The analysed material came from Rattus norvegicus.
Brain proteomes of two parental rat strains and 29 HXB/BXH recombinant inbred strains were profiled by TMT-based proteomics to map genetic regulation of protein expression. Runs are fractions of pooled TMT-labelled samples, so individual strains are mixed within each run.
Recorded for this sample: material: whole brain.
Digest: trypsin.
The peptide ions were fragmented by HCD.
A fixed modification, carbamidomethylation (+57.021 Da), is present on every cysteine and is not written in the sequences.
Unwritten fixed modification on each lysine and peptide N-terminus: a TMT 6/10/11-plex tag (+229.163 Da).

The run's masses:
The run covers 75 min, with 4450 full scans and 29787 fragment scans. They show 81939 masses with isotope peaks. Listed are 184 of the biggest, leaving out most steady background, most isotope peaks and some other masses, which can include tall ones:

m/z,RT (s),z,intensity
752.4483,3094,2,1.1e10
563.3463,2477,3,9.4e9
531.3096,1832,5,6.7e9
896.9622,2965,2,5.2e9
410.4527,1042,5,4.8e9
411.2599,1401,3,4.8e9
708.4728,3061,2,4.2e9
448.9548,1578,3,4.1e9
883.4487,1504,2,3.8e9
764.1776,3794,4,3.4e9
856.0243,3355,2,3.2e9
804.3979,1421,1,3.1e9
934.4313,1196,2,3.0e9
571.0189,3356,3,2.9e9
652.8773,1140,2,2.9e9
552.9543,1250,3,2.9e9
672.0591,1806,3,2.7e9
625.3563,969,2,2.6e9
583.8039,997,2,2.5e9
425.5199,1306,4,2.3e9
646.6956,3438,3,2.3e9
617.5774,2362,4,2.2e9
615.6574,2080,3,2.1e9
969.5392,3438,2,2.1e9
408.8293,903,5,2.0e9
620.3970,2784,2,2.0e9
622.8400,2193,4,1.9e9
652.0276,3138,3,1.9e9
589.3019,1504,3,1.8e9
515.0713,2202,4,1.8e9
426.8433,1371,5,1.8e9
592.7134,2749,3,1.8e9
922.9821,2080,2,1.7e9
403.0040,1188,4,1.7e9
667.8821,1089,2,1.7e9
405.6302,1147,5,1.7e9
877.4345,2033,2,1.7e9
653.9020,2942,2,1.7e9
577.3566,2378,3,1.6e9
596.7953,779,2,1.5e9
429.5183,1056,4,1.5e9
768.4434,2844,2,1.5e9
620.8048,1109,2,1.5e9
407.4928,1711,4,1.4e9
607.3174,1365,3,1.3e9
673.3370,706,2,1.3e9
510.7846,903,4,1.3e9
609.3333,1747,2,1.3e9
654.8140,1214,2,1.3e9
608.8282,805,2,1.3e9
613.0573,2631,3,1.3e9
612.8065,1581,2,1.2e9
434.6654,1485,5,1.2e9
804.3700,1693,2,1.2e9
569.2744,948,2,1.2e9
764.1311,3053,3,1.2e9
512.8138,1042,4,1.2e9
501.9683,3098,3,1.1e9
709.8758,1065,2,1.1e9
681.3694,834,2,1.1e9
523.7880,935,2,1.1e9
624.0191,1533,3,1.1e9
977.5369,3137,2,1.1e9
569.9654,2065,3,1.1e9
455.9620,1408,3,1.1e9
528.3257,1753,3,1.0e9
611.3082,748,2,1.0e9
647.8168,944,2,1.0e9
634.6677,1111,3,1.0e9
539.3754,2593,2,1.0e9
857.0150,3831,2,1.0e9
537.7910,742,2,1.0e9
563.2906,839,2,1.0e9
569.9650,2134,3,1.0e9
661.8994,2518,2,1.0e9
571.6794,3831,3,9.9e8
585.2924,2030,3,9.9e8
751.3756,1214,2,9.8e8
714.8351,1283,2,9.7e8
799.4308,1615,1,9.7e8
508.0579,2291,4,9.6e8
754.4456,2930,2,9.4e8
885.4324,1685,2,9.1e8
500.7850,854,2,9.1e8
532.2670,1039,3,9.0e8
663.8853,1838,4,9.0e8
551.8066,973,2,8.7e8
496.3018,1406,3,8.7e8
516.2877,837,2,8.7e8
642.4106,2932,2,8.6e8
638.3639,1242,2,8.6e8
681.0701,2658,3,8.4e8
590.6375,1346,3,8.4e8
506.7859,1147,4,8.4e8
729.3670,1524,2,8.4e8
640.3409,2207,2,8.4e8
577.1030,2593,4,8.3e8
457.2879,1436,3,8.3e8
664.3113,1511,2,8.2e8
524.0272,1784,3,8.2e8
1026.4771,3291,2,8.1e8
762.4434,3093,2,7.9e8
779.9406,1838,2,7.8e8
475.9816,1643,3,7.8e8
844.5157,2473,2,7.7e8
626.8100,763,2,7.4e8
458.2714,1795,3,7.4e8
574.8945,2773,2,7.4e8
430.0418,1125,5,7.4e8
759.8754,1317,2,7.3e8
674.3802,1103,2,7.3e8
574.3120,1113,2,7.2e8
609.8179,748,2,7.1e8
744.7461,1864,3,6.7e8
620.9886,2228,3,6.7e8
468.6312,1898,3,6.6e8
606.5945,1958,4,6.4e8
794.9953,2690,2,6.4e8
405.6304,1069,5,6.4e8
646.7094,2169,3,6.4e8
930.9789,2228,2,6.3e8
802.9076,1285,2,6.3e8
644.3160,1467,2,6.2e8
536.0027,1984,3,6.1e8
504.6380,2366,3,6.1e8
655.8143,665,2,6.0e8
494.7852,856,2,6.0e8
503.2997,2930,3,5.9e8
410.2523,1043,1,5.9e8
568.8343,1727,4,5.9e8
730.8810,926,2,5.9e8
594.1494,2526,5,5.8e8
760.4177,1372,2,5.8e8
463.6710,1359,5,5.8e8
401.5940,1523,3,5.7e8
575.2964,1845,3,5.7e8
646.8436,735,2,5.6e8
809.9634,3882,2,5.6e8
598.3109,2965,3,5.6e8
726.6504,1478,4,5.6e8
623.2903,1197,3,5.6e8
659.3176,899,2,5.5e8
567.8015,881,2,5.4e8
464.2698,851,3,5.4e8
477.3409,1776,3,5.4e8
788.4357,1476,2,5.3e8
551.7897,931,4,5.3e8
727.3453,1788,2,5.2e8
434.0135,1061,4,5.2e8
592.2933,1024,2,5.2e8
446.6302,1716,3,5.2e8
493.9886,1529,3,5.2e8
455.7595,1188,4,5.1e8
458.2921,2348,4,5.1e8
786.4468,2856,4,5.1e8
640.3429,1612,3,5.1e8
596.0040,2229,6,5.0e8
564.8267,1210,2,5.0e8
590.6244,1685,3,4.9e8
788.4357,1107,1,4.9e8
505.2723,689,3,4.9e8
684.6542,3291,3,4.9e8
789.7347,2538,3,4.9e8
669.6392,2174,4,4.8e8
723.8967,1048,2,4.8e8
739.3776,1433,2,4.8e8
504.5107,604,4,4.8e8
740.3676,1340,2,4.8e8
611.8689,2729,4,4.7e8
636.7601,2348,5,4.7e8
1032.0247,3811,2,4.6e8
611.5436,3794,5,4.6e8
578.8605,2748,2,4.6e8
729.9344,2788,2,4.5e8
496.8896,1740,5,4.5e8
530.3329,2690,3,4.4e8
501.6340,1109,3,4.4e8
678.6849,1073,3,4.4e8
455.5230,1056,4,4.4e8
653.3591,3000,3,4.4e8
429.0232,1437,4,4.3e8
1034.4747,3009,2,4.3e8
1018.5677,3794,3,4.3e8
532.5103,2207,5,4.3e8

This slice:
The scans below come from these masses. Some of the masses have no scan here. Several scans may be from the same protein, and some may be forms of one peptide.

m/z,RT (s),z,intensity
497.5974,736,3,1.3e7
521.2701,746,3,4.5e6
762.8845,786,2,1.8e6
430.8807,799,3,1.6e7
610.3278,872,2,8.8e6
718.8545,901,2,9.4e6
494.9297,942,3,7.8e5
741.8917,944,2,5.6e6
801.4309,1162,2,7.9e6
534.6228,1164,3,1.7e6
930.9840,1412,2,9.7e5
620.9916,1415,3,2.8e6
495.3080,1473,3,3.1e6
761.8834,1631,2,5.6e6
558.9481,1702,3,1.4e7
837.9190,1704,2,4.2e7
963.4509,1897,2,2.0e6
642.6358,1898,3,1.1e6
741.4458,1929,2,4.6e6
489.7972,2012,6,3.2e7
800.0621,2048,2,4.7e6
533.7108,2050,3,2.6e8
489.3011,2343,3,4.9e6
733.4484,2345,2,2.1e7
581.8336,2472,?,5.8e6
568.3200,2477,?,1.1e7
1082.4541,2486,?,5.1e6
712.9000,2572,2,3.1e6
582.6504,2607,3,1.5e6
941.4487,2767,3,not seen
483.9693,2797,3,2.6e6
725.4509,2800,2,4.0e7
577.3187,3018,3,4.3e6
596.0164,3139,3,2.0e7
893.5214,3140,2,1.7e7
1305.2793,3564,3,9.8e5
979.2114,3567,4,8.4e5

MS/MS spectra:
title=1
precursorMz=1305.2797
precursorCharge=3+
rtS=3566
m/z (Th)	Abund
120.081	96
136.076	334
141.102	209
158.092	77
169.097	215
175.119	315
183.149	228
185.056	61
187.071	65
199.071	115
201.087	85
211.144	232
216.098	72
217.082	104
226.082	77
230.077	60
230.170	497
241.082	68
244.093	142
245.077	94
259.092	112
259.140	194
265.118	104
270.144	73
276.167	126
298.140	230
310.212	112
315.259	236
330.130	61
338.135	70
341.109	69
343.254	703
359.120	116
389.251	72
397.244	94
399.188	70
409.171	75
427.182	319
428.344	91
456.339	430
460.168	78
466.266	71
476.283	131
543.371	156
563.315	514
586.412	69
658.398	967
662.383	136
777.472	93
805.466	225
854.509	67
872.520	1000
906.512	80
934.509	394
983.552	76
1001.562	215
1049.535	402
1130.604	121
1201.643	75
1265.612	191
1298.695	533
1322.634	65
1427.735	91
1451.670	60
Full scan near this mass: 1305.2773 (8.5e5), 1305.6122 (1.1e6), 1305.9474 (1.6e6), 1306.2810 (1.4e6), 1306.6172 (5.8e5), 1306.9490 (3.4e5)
First choice: LISDFEDTDGEGGAYTDNELDEPAEEPLVSSITR [99%]
Peak identities:
- 872.520: y8
- 658.398: b4
- 343.254: b1
- 1298.695: y12
- 563.315: y5
- 230.170: tag ion
- 456.339: b2
- 1049.535: b7
- 934.509: b6
- 136.076: immonium Y
- 427.182: int(EPAE)
- 175.119: y1
- 315.259: a1
- 211.144: int(PL)
- 298.140: int(EPA)
- 183.149: int(PL-CO)
- 805.466: b5
- 169.097: int(PA)
- 1001.562: y9
- 141.102: int(PA-CO)
- 259.140: y2-NH3
- 1265.612: b9
- 543.371: b3
- 244.093: int(NE)
- 662.383: y6
- 476.283: y4
- 276.167: y2
- 1130.604: y10
- 359.120: int(DNE)
- 199.071: int(DT-H2O)
- 259.092: int(EE)
- 310.212: int(PLV)
- 265.118: int(YT)
- 217.082: int(DT)
- 120.081: immonium F
- 397.244: int(PLVS)
- 245.077: int(ED)
- 777.472: a5
- 1427.735: y13
- 428.344: a2
- 201.087: int(AE)
- 906.512: a6
- 460.168: int(TDNE)
- 226.082: int(NE-H2O)
- 158.092: y1-NH3
- 983.552: y9-H2O
- 1201.643: y11
- 389.251: y3
- 216.098: int(NE-CO)
- 341.109: int(DNE-H2O)
- 241.082: int(EE-H2O)
- 854.509: y8-H2O
- 187.071: int(GE)
- 1322.634: b10
- 330.130: int(AEE)
- 1451.670: b11
- 230.077: int(DN)

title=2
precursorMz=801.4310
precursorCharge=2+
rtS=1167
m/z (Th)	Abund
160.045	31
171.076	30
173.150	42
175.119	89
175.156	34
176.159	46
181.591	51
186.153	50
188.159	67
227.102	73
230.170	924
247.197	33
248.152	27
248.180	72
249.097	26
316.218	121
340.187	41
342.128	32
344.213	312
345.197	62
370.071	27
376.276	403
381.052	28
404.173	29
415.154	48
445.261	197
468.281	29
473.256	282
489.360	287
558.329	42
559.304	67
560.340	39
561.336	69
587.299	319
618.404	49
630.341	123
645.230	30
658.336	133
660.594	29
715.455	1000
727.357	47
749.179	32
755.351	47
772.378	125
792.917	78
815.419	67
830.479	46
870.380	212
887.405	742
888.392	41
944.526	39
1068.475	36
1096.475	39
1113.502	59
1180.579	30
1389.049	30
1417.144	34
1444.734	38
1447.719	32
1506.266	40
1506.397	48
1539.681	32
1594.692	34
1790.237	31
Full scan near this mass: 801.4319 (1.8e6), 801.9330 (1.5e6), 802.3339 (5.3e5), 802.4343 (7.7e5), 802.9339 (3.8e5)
First choice: NENANDPELK [99%]
Peak identities:
- 715.455: y4
- 230.170: tag ion
- 887.405: b6
- 376.276: y1
- 587.299: b3
- 344.213: b1
- 489.360: y2
- 473.256: b2
- 870.380: b6-NH3
- 445.261: a2
- 658.336: b4
- 772.378: b5
- 630.341: a4
- 316.218: a1
- 792.917: precursor-NH3²⁺
- 227.102: int(PE)
- 559.304: a3
- 1113.502: b8
- 618.404: y3
- 755.351: b5-NH3
- 830.479: y5
- 340.187: int(PEL)
- 1096.475: b8-NH3
- 944.526: y6
- 342.128: int(DPE)

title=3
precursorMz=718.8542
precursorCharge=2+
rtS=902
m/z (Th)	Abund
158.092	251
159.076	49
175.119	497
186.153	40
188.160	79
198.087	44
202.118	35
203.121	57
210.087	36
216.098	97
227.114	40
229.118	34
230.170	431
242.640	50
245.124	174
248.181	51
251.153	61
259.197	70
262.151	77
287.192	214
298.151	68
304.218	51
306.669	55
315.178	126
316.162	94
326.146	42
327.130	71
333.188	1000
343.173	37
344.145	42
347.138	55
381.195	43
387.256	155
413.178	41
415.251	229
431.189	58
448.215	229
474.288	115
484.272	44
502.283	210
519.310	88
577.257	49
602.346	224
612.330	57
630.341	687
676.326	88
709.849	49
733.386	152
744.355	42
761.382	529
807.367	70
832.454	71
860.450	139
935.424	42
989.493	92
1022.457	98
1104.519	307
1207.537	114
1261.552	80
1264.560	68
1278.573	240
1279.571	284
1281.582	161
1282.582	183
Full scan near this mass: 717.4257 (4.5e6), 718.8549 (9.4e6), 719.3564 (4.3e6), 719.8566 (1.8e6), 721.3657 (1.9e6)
First choice: GQSQMVEDASR [99%]
Peak identities:
- 333.188: y3
- 630.341: b4
- 761.382: b5
- 175.119: y1
- 230.170: tag ion
- 1104.519: b8
- 158.092: y1-NH3
- 448.215: y4
- 415.251: b2
- 602.346: a4
- 287.192: b1
- 502.283: b3
- 245.124: y2-NH3
- 387.256: a2
- 733.386: a5
- 860.450: b6
- 315.178: y3-H2O
- 474.288: a3
- 1022.457: y9
- 216.098: int(QS)
- 316.162: y3-NH3
- 989.493: b7
- 676.326: y6
- 262.151: y2
- 832.454: a6
- 807.367: y7
- 259.197: a1
- 431.189: y4-NH3
- 612.330: b4-H2O
- 347.138: int(SQM)
- 577.257: y5
- 709.849: precursor-H2O²⁺
- 159.076: int(AS)
- 198.087: int(QS-H2O)
- 484.272: b3-H2O
- 744.355: b5-NH3
- 344.145: int(VED)
- 935.424: y8
- 229.118: int(VE)

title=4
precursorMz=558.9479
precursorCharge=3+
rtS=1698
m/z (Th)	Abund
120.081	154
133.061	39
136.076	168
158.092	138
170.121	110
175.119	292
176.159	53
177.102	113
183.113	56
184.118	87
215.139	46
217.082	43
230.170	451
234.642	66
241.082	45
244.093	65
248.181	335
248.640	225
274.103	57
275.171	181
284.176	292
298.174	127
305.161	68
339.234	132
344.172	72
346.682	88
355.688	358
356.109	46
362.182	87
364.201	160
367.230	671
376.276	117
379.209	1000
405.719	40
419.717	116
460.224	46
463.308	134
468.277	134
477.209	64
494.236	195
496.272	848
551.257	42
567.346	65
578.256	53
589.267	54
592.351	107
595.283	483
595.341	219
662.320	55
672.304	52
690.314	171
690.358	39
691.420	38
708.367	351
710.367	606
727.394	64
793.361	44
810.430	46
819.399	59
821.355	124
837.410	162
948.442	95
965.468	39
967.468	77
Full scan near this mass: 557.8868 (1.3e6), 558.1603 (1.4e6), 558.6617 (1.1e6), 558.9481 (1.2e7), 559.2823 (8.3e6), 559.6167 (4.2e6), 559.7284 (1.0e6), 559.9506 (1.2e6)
First choice: HEVDQELTDGFR [99%]
Peak identities:
- 379.209: y3
- 496.272: b2
- 367.230: b1
- 710.367: b4
- 595.283: y5
- 230.170: tag ion
- 355.688: b4²⁺
- 708.367: y6
- 175.119: y1
- 248.640: b2²⁺
- 595.341: b3
- 494.236: y4
- 837.410: y7
- 120.081: immonium F
- 158.092: y1-NH3
- 468.277: a2
- 339.234: a1
- 298.174: b3²⁺
- 419.717: b5²⁺
- 948.442: y8-NH3
- 346.682: b4-H2O²⁺
- 184.118: b1²⁺
- 362.182: y3-NH3
- 967.468: b6
- 305.161: y2-NH3
- 244.093: int(DQ)
- 567.346: a3
- 477.209: y4-NH3
- 819.399: y7-H2O
- 274.103: int(TDG)
- 578.256: y5-NH3
- 215.139: int(LT)
- 217.082: int(TD)
- 965.468: y8
- 690.358: y6-H2O

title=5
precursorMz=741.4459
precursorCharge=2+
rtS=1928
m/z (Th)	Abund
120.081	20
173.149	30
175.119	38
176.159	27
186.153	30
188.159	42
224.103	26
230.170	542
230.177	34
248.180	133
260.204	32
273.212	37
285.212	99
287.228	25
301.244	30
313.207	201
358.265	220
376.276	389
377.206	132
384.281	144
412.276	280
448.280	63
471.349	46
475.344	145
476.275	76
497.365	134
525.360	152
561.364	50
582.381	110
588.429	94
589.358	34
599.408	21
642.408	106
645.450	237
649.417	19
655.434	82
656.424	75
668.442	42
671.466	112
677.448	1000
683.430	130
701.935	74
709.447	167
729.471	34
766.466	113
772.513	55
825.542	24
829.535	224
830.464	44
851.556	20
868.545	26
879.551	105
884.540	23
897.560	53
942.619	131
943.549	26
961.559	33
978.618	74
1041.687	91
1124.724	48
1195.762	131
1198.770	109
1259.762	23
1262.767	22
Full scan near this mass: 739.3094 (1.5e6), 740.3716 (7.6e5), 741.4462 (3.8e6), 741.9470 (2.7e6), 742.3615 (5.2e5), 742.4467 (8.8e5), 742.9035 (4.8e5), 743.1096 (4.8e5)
First choice: M[Oxidation]VIGTM[Oxidation]LVK [90%]
Peak identities:
- 230.170: tag ion
- 376.276: y1
- 412.276: b2-CH4SO
- 829.535: y6-CH4SO
- 358.265: y1-H2O
- 709.447: precursor-CH4SO²⁺
- 525.360: b3-CH4SO
- 475.344: y2
- 377.206: b1
- 942.619: y7-CH4SO
- 683.430: b5-CH4SO
- 671.466: y4-CH4SO
- 582.381: b4-CH4SO
- 588.429: y3
- 1041.687: y8-CH4SO
- 476.275: b2
- 448.280: a2
- 772.513: y5-CH4SO
- 561.364: a3
- 830.464: b6-CH4SO
- 589.358: b3
- 943.549: b7-CH4SO

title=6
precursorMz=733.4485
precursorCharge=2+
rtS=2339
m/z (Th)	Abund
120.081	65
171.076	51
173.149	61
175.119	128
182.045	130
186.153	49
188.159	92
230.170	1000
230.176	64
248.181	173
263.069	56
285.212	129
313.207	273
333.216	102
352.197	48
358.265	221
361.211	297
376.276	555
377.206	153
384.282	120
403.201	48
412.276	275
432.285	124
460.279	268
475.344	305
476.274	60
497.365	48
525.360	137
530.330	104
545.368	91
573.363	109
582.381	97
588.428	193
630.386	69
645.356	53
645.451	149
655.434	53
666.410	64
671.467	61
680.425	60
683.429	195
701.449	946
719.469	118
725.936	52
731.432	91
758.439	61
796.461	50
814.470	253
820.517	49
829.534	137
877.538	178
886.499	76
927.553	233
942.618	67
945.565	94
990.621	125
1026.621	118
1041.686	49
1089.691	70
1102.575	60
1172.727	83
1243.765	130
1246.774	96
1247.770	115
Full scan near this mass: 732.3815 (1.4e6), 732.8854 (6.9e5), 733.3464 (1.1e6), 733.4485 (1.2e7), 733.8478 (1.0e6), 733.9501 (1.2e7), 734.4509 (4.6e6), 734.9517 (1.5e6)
Against scan 5, the neutral mass is about 15.99 Da lighter. The peaks in common include scan 5's b1, b2, y1, y2 and y3.
First choice: M[Oxidation]VIGTMLVK [99%]
Peak identities:
- 230.170: tag ion
- 701.449: precursor-CH4SO²⁺
- 376.276: y1
- 475.344: y2
- 412.276: b2-CH4SO
- 814.470: b6-CH4SO
- 927.553: b7-CH4SO
- 358.265: y1-H2O
- 683.429: b5-CH4SO
- 588.428: y3
- 877.538: y6
- 377.206: b1
- 525.360: b3-CH4SO
- 990.621: y7
- 719.469: y4
- 1026.621: b8-CH4SO
- 582.381: b4-CH4SO
- 1089.691: y8
- 476.274: b2
- 820.517: y5

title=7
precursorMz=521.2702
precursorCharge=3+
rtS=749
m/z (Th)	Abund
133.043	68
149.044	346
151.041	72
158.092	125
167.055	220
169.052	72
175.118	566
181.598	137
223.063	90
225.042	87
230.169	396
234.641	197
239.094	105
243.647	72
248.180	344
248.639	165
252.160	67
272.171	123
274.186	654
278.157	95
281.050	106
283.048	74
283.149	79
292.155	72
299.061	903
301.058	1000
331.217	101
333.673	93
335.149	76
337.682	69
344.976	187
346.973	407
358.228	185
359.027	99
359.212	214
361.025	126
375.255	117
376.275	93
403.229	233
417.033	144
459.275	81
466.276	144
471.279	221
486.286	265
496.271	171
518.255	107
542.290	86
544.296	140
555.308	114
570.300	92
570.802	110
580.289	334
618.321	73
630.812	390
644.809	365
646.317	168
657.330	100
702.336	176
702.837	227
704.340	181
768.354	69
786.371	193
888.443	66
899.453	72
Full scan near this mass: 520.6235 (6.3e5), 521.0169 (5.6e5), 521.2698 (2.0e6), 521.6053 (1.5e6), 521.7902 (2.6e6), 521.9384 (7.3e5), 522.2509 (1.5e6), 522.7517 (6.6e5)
First choice: QQCIERDEVR [99%]
Peak identities:
- 274.186: y2
- 175.118: y1
- 230.169: tag ion
- 644.809: b8²⁺
- 580.289: b7²⁺
- 486.286: b2
- 403.229: y3
- 786.371: y6-NH3
- 358.228: b1
- 646.317: b3
- 158.092: y1-NH3
- 518.255: y4
- 657.330: y5-NH3
- 618.321: a3
- 899.453: y7-NH3
- 337.682: y5²⁺
- 133.043: immonium C(cam)
- 888.443: b5

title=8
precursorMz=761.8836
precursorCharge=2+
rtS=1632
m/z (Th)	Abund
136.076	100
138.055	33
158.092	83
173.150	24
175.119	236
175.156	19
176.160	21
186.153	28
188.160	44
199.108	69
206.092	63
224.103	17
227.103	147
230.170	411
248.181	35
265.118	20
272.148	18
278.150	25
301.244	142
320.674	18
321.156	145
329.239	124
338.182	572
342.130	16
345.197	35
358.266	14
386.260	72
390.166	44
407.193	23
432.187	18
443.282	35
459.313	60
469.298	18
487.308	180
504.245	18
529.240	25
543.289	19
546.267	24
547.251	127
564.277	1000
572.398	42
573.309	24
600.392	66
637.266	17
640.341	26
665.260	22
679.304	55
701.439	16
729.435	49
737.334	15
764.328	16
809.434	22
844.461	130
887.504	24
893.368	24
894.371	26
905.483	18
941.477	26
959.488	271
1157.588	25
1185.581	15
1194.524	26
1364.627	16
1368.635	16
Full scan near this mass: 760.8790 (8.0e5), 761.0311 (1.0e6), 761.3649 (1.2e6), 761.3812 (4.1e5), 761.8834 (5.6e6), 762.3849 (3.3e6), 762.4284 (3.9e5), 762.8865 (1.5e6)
First choice: VGTIEDDPEYR [99%]
Peak identities:
- 564.277: y4
- 338.182: y2
- 230.170: tag ion
- 959.488: b7
- 175.119: y1
- 487.308: b3
- 227.103: int(PE)
- 321.156: y2-NH3
- 301.244: a1
- 844.461: b6
- 547.251: y4-NH3
- 329.239: b1
- 136.076: immonium Y
- 158.092: y1-NH3
- 386.260: b2
- 199.108: int(PE-CO)
- 600.392: b4
- 459.313: a3
- 679.304: y5
- 729.435: b5
- 390.166: int(PEY)
- 572.398: a4
- 941.477: b7-H2O
- 1194.524: y10
- 1157.588: a9
- 546.267: y4-H2O
- 469.298: b3-H2O
- 342.130: int(DPE)
- 701.439: a5
- 1185.581: b9
- 358.266: a2
Probably mixed in: DCCVEPGSELPPAPPPSSR, 3+, precursor 761.03. Ions: y5 543.289, y6 640.341, b3 665.260, b4 764.328, b5 893.368, y9 905.483

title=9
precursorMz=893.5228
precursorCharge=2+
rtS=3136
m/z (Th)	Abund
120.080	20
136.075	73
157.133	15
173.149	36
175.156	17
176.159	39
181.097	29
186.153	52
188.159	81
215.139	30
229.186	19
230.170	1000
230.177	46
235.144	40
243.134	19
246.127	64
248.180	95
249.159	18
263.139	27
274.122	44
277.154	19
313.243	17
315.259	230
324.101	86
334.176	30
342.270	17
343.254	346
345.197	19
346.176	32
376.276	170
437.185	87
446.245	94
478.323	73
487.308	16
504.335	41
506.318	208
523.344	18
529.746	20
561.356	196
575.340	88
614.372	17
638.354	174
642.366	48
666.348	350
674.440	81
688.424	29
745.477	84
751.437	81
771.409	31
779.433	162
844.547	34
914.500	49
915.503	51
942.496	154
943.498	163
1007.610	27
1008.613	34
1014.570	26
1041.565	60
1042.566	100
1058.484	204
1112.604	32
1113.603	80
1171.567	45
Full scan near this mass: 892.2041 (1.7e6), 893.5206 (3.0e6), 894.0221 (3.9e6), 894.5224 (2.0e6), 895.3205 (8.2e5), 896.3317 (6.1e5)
First choice: LYCIYVAIGQK [99%]
Peak identities:
- 230.170: tag ion
- 666.348: b3
- 343.254: b1
- 315.259: a1
- 506.318: b2
- 561.356: y3
- 638.354: a3
- 376.276: y1
- 943.498: b5 isotope
- 779.433: b4
- 942.496: b5
- 437.185: int(YCI)
- 324.101: int(YC)
- 745.477: y5
- 674.440: y4
- 751.437: a4
- 478.323: a2
- 136.075: immonium Y
- 246.127: int(CI-CO)
- 1041.565: b6
- 915.503: a5 isotope
- 914.500: a5
- 274.122: int(CI)
- 504.335: y2
- 235.144: int(YV-CO)
- 844.547: y6
- 1008.613: y7 isotope
- 1112.604: b7
- 334.176: int(YVA)
- 263.139: int(YV)
- 1007.610: y7
- 277.154: int(IY)
- 249.159: int(IY-CO)
- 487.308: y2-NH3

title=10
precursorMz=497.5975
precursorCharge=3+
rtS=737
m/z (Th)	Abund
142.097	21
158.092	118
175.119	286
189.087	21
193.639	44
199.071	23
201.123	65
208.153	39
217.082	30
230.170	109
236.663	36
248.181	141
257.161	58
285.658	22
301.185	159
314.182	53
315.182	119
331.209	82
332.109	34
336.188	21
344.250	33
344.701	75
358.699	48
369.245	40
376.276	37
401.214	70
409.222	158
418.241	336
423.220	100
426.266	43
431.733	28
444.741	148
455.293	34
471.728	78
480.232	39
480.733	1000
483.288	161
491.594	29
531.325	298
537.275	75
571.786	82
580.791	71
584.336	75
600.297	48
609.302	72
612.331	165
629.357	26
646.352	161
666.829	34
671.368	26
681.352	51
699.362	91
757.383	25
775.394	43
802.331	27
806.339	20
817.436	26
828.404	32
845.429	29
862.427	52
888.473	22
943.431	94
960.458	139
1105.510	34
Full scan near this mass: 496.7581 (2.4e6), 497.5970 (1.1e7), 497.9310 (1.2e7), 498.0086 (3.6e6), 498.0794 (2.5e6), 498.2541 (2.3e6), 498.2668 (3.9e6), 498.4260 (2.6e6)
First choice: RGGESEDISGVR [99%]
Peak identities:
- 480.733: b7²⁺
- 418.241: y4
- 531.325: y5
- 175.119: y1
- 612.331: b4-NH3
- 483.288: b3-NH3
- 646.352: y6
- 960.458: b7
- 315.182: b4²⁺
- 158.092: y1-NH3
- 230.170: tag ion
- 423.220: b6²⁺
- 943.431: b7-NH3
- 699.362: b5-NH3
- 331.209: y3
- 571.786: b9-H2O²⁺
- 471.728: b7-H2O²⁺
- 537.275: b8²⁺
- 609.302: b10²⁺
- 580.791: b9²⁺
- 401.214: y4-NH3
- 201.123: int(IS)
- 257.161: y2-NH3
- 314.182: y3-NH3
- 862.427: y8
- 600.297: b10-H2O²⁺
- 358.699: b5²⁺
- 193.639: b1²⁺
- 775.394: y7
- 426.266: b2-NH3
- 1105.510: y11
- 332.109: int(SED)
- 828.404: b6-NH3
- 217.082: int(ES)
- 845.429: b6
- 491.594: precursor-H2O³⁺
- 817.436: a6
- 629.357: b4
- 757.383: y7-H2O
- 199.071: int(ES-H2O)
- 189.087: int(ES-CO)

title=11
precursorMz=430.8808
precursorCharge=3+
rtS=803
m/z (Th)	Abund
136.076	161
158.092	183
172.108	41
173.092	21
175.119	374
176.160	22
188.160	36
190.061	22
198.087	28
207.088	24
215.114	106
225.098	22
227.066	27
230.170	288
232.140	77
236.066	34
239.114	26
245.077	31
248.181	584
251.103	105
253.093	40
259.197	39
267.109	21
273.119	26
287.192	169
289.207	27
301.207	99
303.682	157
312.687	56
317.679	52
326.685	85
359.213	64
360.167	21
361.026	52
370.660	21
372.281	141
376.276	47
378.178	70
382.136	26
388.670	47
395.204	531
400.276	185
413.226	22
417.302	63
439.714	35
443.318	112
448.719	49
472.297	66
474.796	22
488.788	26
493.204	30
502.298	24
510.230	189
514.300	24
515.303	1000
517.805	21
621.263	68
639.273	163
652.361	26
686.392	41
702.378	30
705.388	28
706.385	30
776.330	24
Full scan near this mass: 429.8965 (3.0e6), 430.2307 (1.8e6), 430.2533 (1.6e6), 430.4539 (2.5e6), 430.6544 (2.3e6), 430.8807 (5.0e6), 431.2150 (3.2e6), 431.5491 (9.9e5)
First choice: GLDHEDYGR [99%]
Peak identities:
- 515.303: b3
- 395.204: y3
- 175.119: y1
- 230.170: tag ion
- 510.230: y4
- 400.276: b2
- 158.092: y1-NH3
- 287.192: b1
- 639.273: y5
- 136.076: immonium Y
- 372.281: a2
- 215.114: y2-NH3
- 326.685: b4²⁺
- 232.140: y2
- 378.178: y3-NH3
- 621.263: y5-H2O
- 317.679: b4-H2O²⁺
- 448.719: b6²⁺
- 388.670: y6²⁺
- 253.093: int(DH)
- 259.197: a1
- 439.714: b6-H2O²⁺
- 245.077: int(ED)
- 493.204: y4-NH3
- 227.066: int(ED-H2O)
- 652.361: b4
- 382.136: int(DHE)
- 239.114: int(HE-CO)
- 776.330: y6
- 225.098: int(DH-CO)
- 267.109: int(HE)

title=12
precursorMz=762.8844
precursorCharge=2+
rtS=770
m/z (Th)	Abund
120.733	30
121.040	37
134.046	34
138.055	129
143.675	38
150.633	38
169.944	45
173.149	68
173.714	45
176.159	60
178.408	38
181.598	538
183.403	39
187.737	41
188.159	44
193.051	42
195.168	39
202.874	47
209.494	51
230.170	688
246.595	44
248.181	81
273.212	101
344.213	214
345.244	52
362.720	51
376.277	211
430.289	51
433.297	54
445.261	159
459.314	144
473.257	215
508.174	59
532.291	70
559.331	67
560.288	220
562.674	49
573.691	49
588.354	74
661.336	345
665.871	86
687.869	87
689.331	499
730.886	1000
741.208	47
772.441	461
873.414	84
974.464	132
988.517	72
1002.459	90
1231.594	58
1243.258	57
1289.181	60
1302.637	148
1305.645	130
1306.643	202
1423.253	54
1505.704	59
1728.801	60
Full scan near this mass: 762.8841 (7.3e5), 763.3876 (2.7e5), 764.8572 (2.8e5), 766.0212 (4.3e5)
First choice: NESEPSEM[Oxidation]K [99%]
Peak identities:
- 730.886: precursor-CH4SO²⁺
- 230.170: tag ion
- 689.331: b4
- 772.441: y5-CH4SO
- 661.336: a4
- 560.288: b3
- 473.257: b2
- 344.213: b1
- 376.277: y1
- 445.261: a2
- 459.314: y2-CH4SO
- 974.464: a7
- 1002.459: b7
- 873.414: b6
- 588.354: y3-CH4SO
- 988.517: y7-CH4SO
- 532.291: a3

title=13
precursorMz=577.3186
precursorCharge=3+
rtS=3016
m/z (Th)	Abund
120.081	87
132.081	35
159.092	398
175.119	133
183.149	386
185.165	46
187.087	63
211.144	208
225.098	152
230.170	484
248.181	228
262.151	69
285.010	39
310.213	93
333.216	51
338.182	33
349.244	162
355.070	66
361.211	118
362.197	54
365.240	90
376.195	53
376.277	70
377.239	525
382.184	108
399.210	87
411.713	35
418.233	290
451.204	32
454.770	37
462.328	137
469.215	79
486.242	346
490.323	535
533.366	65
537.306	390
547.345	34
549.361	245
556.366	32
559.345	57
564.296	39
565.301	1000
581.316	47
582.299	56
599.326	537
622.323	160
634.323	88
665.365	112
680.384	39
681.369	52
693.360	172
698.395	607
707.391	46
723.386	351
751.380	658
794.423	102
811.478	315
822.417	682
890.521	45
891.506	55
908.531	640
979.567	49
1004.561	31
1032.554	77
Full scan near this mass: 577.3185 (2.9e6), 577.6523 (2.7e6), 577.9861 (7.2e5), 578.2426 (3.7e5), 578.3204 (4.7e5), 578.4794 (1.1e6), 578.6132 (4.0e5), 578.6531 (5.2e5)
First choice: MGFWAPLVLSHSR [99%]
Peak identities:
- 565.301: b3
- 822.417: b5
- 751.380: b4
- 908.531: y8
- 698.395: y6
- 599.326: y5
- 230.170: tag ion
- 159.092: immonium W
- 537.306: a3
- 183.149: int(PL-CO)
- 723.386: a4
- 486.242: y4
- 811.478: y7
- 418.233: b2
- 211.144: int(PL)
- 225.098: int(SH)
- 175.119: y1
- 361.211: b1
- 382.184: y3-NH3
- 794.423: a5
- 310.213: int(PLV)
- 399.210: y3
- 120.081: immonium F
- 469.215: y4-NH3
- 1032.554: b7
- 262.151: y2
- 582.299: y5-NH3
- 891.506: y8-NH3
- 681.369: y6-NH3
- 333.216: a1
- 979.567: y9
- 581.316: y5-H2O
- 890.521: y8-H2O
- 680.384: y6-H2O
- 454.770: y8²⁺
- 338.182: int(LSH)
- 1004.561: a7

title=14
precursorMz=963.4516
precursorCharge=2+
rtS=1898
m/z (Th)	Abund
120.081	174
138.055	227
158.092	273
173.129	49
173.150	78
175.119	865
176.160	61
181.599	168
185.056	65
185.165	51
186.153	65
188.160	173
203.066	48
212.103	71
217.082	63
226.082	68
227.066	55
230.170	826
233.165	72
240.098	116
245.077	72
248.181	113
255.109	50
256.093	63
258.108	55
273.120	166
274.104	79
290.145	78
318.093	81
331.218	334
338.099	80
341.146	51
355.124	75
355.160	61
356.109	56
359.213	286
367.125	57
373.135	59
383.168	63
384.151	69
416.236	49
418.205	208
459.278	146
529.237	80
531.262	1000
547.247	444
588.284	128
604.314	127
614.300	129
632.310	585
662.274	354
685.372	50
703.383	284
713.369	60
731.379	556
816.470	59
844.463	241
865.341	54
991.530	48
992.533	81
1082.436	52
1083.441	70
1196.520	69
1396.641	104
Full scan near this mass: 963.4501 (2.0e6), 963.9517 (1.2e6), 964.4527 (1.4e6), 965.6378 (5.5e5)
First choice: EGDTVIFASDDEQDR [99%]
Peak identities:
- 531.262: b3
- 175.119: y1
- 230.170: tag ion
- 632.310: b4
- 731.379: b5
- 547.247: y4
- 662.274: y5
- 331.218: a1
- 359.213: b1
- 703.383: a5
- 158.092: y1-NH3
- 844.463: b6
- 418.205: y3
- 120.081: immonium F
- 273.120: y2-NH3
- 614.300: b4-H2O
- 604.314: a4
- 240.098: int(EQ-H2O)
- 318.093: int(SDD)
- 529.237: y4-H2O
- 274.104: int(GDT)
- 290.145: y2
- 355.124: int(DEQ-H2O)
- 245.077: int(DE)
- 1083.441: y9 isotope
- 185.056: int(SD-H2O)
- 217.082: int(DT)
- 256.093: int(GDT-H2O)
- 713.369: b5-H2O
- 373.135: int(DEQ)
- 816.470: a6
- 227.066: int(DE-H2O)
- 258.108: int(EQ)
- 1082.436: y9
- 416.236: b2
- 203.066: int(SD)
- 991.530: b7

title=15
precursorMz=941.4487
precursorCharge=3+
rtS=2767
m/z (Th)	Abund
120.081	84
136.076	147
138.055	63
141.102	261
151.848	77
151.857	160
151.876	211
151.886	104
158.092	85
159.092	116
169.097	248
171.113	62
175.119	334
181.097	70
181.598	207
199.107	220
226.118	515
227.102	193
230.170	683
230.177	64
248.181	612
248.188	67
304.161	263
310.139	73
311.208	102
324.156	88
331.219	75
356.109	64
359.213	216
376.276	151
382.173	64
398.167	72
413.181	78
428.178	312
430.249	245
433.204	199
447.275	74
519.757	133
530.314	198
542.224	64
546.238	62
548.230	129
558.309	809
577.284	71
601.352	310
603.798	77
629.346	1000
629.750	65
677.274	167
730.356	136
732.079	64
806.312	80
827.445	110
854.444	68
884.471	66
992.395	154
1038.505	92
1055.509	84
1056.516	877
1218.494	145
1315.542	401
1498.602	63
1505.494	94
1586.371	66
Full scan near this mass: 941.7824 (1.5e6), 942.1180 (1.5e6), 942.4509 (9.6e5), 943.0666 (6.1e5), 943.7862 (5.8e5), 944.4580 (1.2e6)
First choice: EAQAPTGGDPAGLLPPEWEEDEER [99%]
Peak identities:
- 629.346: b4
- 1056.516: b9
- 558.309: b3
- 230.170: tag ion
- 226.118: int(PAG)
- 1315.542: y10
- 175.119: y1
- 428.178: int(PTGGD)
- 601.352: a4
- 304.161: y2
- 141.102: int(AP-CO)
- 169.097: int(AP)
- 430.249: b2
- 199.107: int(PT)
- 359.213: b1
- 433.204: y3
- 530.314: a3
- 227.102: int(PE)
- 677.274: y5
- 992.395: y7
- 1218.494: y9
- 548.230: y4
- 159.092: immonium W
- 827.445: b6
- 1038.505: b9-H2O
- 324.156: int(PPE)
- 158.092: y1-NH3
- 806.312: y6
- 413.181: int(PEW)
- 331.219: a1
- 181.097: int(PT-H2O)
- 884.471: b7
- 542.224: int(PEWE)
- 171.113: int(GL)

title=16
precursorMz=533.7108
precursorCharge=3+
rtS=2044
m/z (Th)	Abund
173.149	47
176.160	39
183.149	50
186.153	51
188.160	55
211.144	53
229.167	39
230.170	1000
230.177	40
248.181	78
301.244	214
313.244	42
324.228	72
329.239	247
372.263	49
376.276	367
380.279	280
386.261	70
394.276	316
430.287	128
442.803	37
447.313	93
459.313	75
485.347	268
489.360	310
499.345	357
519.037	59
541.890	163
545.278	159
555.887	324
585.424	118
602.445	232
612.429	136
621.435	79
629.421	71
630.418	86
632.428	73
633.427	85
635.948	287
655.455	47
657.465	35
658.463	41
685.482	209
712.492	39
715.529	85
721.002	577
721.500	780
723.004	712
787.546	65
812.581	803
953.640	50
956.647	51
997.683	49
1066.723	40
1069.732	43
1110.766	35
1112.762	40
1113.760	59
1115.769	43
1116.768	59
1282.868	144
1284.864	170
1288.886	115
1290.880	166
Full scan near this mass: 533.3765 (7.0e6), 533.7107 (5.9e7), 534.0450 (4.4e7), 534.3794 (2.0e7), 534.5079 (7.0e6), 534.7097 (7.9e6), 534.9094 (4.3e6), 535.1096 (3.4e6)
First choice: VTKPLLLK [99%]
Peak identities:
- 230.170: tag ion
- 812.581: y5
- 376.276: y1
- 499.345: b5²⁺
- 555.887: b6²⁺
- 394.276: b3²⁺
- 489.360: y2
- 635.948: y7²⁺
- 329.239: b1
- 602.445: y3
- 301.244: a1
- 612.429: b7²⁺
- 430.287: b2
- 585.424: y6²⁺
- 715.529: y4
- 324.228: int(PLL)
- 787.546: b3
- 997.683: b5
- 442.803: b4²⁺
- 1110.766: b6

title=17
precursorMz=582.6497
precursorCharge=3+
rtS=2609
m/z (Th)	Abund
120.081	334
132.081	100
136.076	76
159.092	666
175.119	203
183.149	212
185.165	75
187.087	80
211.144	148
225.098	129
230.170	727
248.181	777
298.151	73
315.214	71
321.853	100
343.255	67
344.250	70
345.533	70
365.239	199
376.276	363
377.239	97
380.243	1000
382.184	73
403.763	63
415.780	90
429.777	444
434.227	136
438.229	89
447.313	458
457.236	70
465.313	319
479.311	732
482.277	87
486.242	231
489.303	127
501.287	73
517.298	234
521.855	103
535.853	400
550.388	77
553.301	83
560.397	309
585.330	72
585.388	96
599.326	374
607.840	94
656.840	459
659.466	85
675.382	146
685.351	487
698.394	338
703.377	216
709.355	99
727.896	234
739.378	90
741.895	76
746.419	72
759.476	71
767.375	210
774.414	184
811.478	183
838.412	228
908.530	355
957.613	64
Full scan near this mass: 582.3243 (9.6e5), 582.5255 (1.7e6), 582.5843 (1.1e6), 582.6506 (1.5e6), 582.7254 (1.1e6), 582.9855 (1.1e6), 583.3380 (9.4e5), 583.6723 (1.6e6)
Relative to scan 13, the neutral mass is about 15.99 Da heavier. Shared peaks include scan 13's y1, y4, y5, y6, y7 and y8. Shifted by that mass: that scan's b2 to 434.227, b4 to 767.375, b5 to 838.412.
First choice: M[Oxidation]GFWAPLVLSHSR [99%]
Peak identities:
- 230.170: tag ion
- 159.092: immonium W
- 599.326: y5
- 908.530: y8
- 698.394: y6
- 120.081: immonium F
- 517.298: b3-CH4SO
- 486.242: y4
- 838.412: b5
- 703.377: b4-CH4SO
- 767.375: b4
- 175.119: y1
- 774.414: b5-CH4SO
- 811.478: y7
- 434.227: b2
- 739.378: a4
- 553.301: a3
- 382.184: y3-NH3

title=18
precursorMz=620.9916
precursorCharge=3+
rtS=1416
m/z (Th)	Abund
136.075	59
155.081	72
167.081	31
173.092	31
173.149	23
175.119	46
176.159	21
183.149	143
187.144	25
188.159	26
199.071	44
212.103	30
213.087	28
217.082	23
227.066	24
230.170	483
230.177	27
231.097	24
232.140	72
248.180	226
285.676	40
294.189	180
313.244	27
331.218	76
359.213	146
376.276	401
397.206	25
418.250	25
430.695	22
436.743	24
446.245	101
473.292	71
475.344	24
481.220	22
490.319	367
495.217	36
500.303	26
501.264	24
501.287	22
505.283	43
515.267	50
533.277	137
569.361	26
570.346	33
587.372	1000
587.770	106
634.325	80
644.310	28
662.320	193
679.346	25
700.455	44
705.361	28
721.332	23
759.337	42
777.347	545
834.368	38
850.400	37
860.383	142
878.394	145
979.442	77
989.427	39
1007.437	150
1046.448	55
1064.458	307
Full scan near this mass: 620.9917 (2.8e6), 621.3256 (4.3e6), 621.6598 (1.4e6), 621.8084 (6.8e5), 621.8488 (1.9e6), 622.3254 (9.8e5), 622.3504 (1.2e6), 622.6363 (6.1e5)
First choice: ESSEDTEGPLPNK [99%]
Peak identities:
- 587.372: y3
- 777.347: b5
- 230.170: tag ion
- 376.276: y1
- 490.319: y2
- 1064.458: b8
- 662.320: b4
- 294.189: y3²⁺
- 1007.437: b7
- 359.213: b1
- 878.394: b6
- 860.383: b6-H2O
- 533.277: b3
- 446.245: b2
- 634.325: a4
- 979.442: a7
- 331.218: a1
- 155.081: int(GP)
- 473.292: y2-NH3
- 1046.448: b8-H2O
- 515.267: b3-H2O
- 700.455: y4
- 199.071: int(SE-H2O)
- 505.283: a3
- 759.337: b5-H2O
- 285.676: y3-NH3²⁺
- 989.427: b7-H2O
- 850.400: a6
- 570.346: y3-NH3
- 212.103: int(PN)
- 213.087: int(TE-H2O)
- 644.310: b4-H2O
- 569.361: y3-H2O
- 397.206: int(EGPL)
- 418.250: a2
- 231.097: int(TE)
- 217.082: int(SE)

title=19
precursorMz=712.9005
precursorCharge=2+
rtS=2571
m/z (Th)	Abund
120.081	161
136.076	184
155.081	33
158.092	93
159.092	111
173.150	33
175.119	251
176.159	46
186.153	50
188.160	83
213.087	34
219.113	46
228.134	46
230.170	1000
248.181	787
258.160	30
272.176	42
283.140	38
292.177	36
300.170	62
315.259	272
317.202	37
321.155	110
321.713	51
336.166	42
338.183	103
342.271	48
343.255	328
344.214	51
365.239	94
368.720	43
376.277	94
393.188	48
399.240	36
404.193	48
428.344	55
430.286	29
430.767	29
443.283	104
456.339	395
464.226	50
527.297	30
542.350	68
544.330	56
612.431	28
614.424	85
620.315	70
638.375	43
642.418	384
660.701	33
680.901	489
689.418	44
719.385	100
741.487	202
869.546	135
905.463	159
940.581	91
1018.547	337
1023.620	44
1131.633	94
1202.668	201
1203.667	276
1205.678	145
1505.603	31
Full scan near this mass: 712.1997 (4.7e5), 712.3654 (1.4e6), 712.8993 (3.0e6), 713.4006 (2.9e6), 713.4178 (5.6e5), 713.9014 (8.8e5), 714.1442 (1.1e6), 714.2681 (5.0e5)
First choice: ILWVQAM[Oxidation]YR [99%]
Peak identities:
- 230.170: tag ion
- 680.901: precursor-CH4SO²⁺
- 456.339: b2
- 642.418: b3
- 1018.547: y8-CH4SO
- 343.255: b1
- 315.259: a1
- 175.119: y1
- 741.487: b4
- 136.076: immonium Y
- 905.463: y7-CH4SO
- 869.546: b5
- 159.092: immonium W
- 321.155: y2-NH3
- 338.183: y2
- 719.385: y6-CH4SO
- 158.092: y1-NH3
- 940.581: b6
- 614.424: a3
- 620.315: y5-CH4SO
- 428.344: a2
- 1023.620: b7-CH4SO
- 399.240: int(LWV)
- 527.297: int(LWVQ)

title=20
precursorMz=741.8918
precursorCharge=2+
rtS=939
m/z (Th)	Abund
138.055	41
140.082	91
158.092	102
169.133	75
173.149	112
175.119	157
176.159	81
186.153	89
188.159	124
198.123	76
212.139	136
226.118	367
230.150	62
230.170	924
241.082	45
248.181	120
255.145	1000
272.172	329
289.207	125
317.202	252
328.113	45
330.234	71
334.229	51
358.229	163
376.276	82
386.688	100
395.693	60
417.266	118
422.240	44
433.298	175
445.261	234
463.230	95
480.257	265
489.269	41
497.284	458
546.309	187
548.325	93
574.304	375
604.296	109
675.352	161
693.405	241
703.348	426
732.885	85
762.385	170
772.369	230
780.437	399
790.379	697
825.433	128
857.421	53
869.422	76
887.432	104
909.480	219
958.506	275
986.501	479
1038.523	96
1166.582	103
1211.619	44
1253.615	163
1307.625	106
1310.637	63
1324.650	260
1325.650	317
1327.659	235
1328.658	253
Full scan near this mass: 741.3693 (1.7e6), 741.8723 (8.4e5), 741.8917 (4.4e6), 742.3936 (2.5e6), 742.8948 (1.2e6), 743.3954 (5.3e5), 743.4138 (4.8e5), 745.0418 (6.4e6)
First choice: SQEESPVPQPR [99%]
Peak identities:
- 255.145: y2-NH3
- 230.170: tag ion
- 790.379: b5
- 986.501: b7
- 497.284: y4
- 703.348: b4
- 780.437: y7
- 574.304: b3
- 226.118: int(PQ)
- 272.172: y2
- 958.506: a7
- 480.257: y4-NH3
- 317.202: b1
- 693.405: y6
- 445.261: b2
- 772.369: b5-H2O
- 909.480: y8
- 546.309: a3
- 762.385: a5
- 675.352: a4
- 175.119: y1
- 289.207: a1
- 417.266: a2
- 887.432: b6
- 1166.582: y10
- 158.092: y1-NH3
- 1038.523: y9
- 732.885: precursor-H2O²⁺
- 198.123: int(PQ-CO)
- 869.422: b6-H2O
- 1211.619: b9
- 422.240: int(PVPQ)

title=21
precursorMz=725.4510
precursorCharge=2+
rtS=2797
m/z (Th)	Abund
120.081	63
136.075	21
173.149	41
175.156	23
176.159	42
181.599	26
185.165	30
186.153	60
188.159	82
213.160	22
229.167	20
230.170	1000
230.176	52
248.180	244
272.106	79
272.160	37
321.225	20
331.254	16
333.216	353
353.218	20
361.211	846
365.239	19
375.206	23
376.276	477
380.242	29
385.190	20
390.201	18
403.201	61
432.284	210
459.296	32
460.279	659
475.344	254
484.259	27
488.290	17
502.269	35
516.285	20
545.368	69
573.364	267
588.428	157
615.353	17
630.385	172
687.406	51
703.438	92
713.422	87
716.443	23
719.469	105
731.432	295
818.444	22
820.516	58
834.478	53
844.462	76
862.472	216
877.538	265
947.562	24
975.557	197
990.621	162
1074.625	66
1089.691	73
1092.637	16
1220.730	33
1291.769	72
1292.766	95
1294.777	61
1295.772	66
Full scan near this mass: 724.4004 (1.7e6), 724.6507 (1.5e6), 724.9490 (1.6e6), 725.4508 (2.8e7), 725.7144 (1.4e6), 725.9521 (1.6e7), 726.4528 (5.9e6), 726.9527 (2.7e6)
Against scan 6, this peptide measures about 15.99 Da lighter. Recurring here: scan 6's y1, y2, y3, y4, y5, y6, y7 and y8. Shifted by that mass: scan 6's b1 to 361.211, b2 to 460.279.
First choice: MVIGTMLVK [99%]
Peak identities:
- 230.170: tag ion
- 361.211: b1
- 460.279: b2
- 376.276: y1
- 333.216: a1
- 731.432: b5
- 573.364: b3
- 877.538: y6
- 475.344: y2
- 862.472: b6
- 432.284: a2
- 975.557: b7
- 630.385: b4
- 990.621: y7
- 588.428: y3
- 719.469: y4
- 703.438: a5
- 713.422: b5-H2O
- 844.462: b6-H2O
- 1089.691: y8
- 545.368: a3
- 1074.625: b8
- 403.201: int(IGTM)
- 820.516: y5
- 834.478: a6
- 272.160: int(IGT)
- 185.165: int(VI-CO)
- 947.562: a7
- 716.443: precursor-H2O²⁺
- 213.160: int(VI)

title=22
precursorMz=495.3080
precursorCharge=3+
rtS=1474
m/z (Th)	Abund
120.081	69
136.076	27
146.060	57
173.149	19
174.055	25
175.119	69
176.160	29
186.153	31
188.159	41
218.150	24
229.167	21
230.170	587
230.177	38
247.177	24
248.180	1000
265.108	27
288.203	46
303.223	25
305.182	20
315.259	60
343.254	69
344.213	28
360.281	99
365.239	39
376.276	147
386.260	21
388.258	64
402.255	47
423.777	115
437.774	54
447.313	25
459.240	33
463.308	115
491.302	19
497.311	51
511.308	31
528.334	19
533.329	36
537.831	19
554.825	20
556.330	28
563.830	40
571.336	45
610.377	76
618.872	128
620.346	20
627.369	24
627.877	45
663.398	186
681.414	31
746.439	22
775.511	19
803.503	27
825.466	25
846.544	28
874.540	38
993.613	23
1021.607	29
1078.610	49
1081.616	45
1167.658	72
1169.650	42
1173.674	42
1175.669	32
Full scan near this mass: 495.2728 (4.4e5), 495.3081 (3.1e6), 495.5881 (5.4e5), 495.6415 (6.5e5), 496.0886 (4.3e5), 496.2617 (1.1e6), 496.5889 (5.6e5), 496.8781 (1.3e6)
First choice: KESAFSK [95%]
Peak identities:
- 230.170: tag ion
- 663.398: y4-H2O
- 376.276: y1
- 463.308: y2
- 610.377: y3
- 120.081: immonium F
- 437.774: b4²⁺
- 402.255: b3²⁺
- 874.540: b4
- 511.308: b5²⁺
- 681.414: y4
- 1021.607: b5
- 846.544: a4
- 803.503: b3
- 993.613: a5
- 554.825: b6²⁺
- 775.511: a3

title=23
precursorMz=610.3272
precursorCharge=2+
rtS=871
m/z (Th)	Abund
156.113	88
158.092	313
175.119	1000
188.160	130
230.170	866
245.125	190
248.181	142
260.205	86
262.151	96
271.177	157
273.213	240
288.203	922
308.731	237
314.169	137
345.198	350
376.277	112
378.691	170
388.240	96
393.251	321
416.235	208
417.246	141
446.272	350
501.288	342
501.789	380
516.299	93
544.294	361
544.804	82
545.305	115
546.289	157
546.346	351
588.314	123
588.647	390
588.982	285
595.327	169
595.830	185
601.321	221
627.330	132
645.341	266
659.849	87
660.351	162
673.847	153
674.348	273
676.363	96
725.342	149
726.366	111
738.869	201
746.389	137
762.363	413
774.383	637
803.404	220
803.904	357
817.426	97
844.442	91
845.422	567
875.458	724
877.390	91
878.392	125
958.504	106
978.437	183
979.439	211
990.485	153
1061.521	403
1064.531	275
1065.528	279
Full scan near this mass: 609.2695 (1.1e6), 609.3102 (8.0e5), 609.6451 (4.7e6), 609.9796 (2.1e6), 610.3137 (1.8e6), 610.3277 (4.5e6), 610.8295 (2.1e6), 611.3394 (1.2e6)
First choice: DAQTEALSR [99%]
Peak identities:
- 175.119: y1
- 230.170: tag ion
- 875.458: y8
- 774.383: b5
- 845.422: b6
- 544.294: b3
- 446.272: y4
- 345.198: b1
- 158.092: y1-NH3
- 645.341: b4
- 601.321: precursor-H2O²⁺
- 416.235: b2
- 245.125: y2-NH3
- 746.389: a5
- 314.169: int(EAL)
- 627.330: b4-H2O
- 958.504: b7
- 817.426: a6
- 676.363: y6
- 262.151: y2
- 388.240: a2
- 516.299: a3

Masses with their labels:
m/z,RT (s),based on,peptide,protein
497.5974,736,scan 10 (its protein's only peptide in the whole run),RGGESEDISGVR,Acbd5 (rests on one peptide)
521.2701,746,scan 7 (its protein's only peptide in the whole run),QQCIERDEVR,Stk32c (rests on one peptide)
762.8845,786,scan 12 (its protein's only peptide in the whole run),NESEPSEM[Oxidation]K,Arhgap32 (rests on one peptide)
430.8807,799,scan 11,GLDHEDYGR,Tjp2
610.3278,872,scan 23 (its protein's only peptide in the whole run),DAQTEALSR,Ctu2 (rests on one peptide)
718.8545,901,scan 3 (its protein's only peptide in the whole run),GQSQMVEDASR,Accs (rests on one peptide)
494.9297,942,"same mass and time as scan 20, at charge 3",SQEESPVPQPR,Tjp2
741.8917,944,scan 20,SQEESPVPQPR,Tjp2
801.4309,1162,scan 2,NENANDPELK,Dnajc10
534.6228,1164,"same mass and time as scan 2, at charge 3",NENANDPELK,Dnajc10
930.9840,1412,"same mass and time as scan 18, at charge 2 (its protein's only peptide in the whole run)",ESSEDTEGPLPNK,Son (rests on one peptide)
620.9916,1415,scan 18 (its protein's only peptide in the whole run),ESSEDTEGPLPNK,Son (rests on one peptide)
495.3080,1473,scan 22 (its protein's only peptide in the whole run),KESAFSK,Taf1d (rests on one peptide)
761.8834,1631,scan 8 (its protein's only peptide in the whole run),VGTIEDDPEYR,Upf3b (rests on one peptide)
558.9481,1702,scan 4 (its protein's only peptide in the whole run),HEVDQELTDGFR,Tor1aip1 (rests on one peptide)
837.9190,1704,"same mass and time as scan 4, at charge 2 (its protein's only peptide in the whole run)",HEVDQELTDGFR,Tor1aip1 (rests on one peptide)
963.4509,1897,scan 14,EGDTVIFASDDEQDR,Cadps
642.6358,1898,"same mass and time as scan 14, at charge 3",EGDTVIFASDDEQDR,Cadps
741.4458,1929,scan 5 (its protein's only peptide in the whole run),M[Oxidation]VIGTM[Oxidation]LVK,Ap3b2 (rests on one peptide)
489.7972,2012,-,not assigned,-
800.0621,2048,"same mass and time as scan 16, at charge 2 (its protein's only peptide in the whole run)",VTKPLLLK,Cpne6 (rests on one peptide)
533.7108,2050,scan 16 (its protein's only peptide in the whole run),VTKPLLLK,Cpne6 (rests on one peptide)
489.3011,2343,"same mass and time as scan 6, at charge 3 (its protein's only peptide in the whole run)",M[Oxidation]VIGTMLVK,Ap3b2 (rests on one peptide)
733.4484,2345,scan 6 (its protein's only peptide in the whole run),M[Oxidation]VIGTMLVK,Ap3b2 (rests on one peptide)
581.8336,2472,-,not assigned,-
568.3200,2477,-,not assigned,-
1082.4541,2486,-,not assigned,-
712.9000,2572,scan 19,ILWVQAM[Oxidation]YR,Cadps
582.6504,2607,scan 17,M[Oxidation]GFWAPLVLSHSR,Chmp7
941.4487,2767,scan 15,EAQAPTGGDPAGLLPPEWEEDEER,Chmp7
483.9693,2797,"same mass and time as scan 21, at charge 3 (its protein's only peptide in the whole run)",MVIGTMLVK,Ap3b2 (rests on one peptide)
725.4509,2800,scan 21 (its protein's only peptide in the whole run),MVIGTMLVK,Ap3b2 (rests on one peptide)
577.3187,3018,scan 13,MGFWAPLVLSHSR,Chmp7
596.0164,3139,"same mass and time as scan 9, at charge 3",LYCIYVAIGQK,Atp5f1a
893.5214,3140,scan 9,LYCIYVAIGQK,Atp5f1a
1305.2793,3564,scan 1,LISDFEDTDGEGGAYTDNELDEPAEEPLVSSITR,Tjp2
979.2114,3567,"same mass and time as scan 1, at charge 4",LISDFEDTDGEGGAYTDNELDEPAEEPLVSSITR,Tjp2

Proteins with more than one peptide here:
- Scans 1, 11 and 20: 3 peptides of Tight junction protein 2 (Tjp2, A0ABK0LFN1). These scans cover residues 245-253, 527-537 and 966-999 of its 1234 residues.
- Scans 13, 15 and 17: 2 peptides of Charged multivesicular body protein 7 (Chmp7, D4A7H9). These scans cover residues 7-30 and 53-65 of its 450 residues.
- Scans 14 and 19: 2 peptides of Calcium-dependent secretion activator 1 (Cadps, Q62717). These scans cover residues 596-619 of its 1289 residues.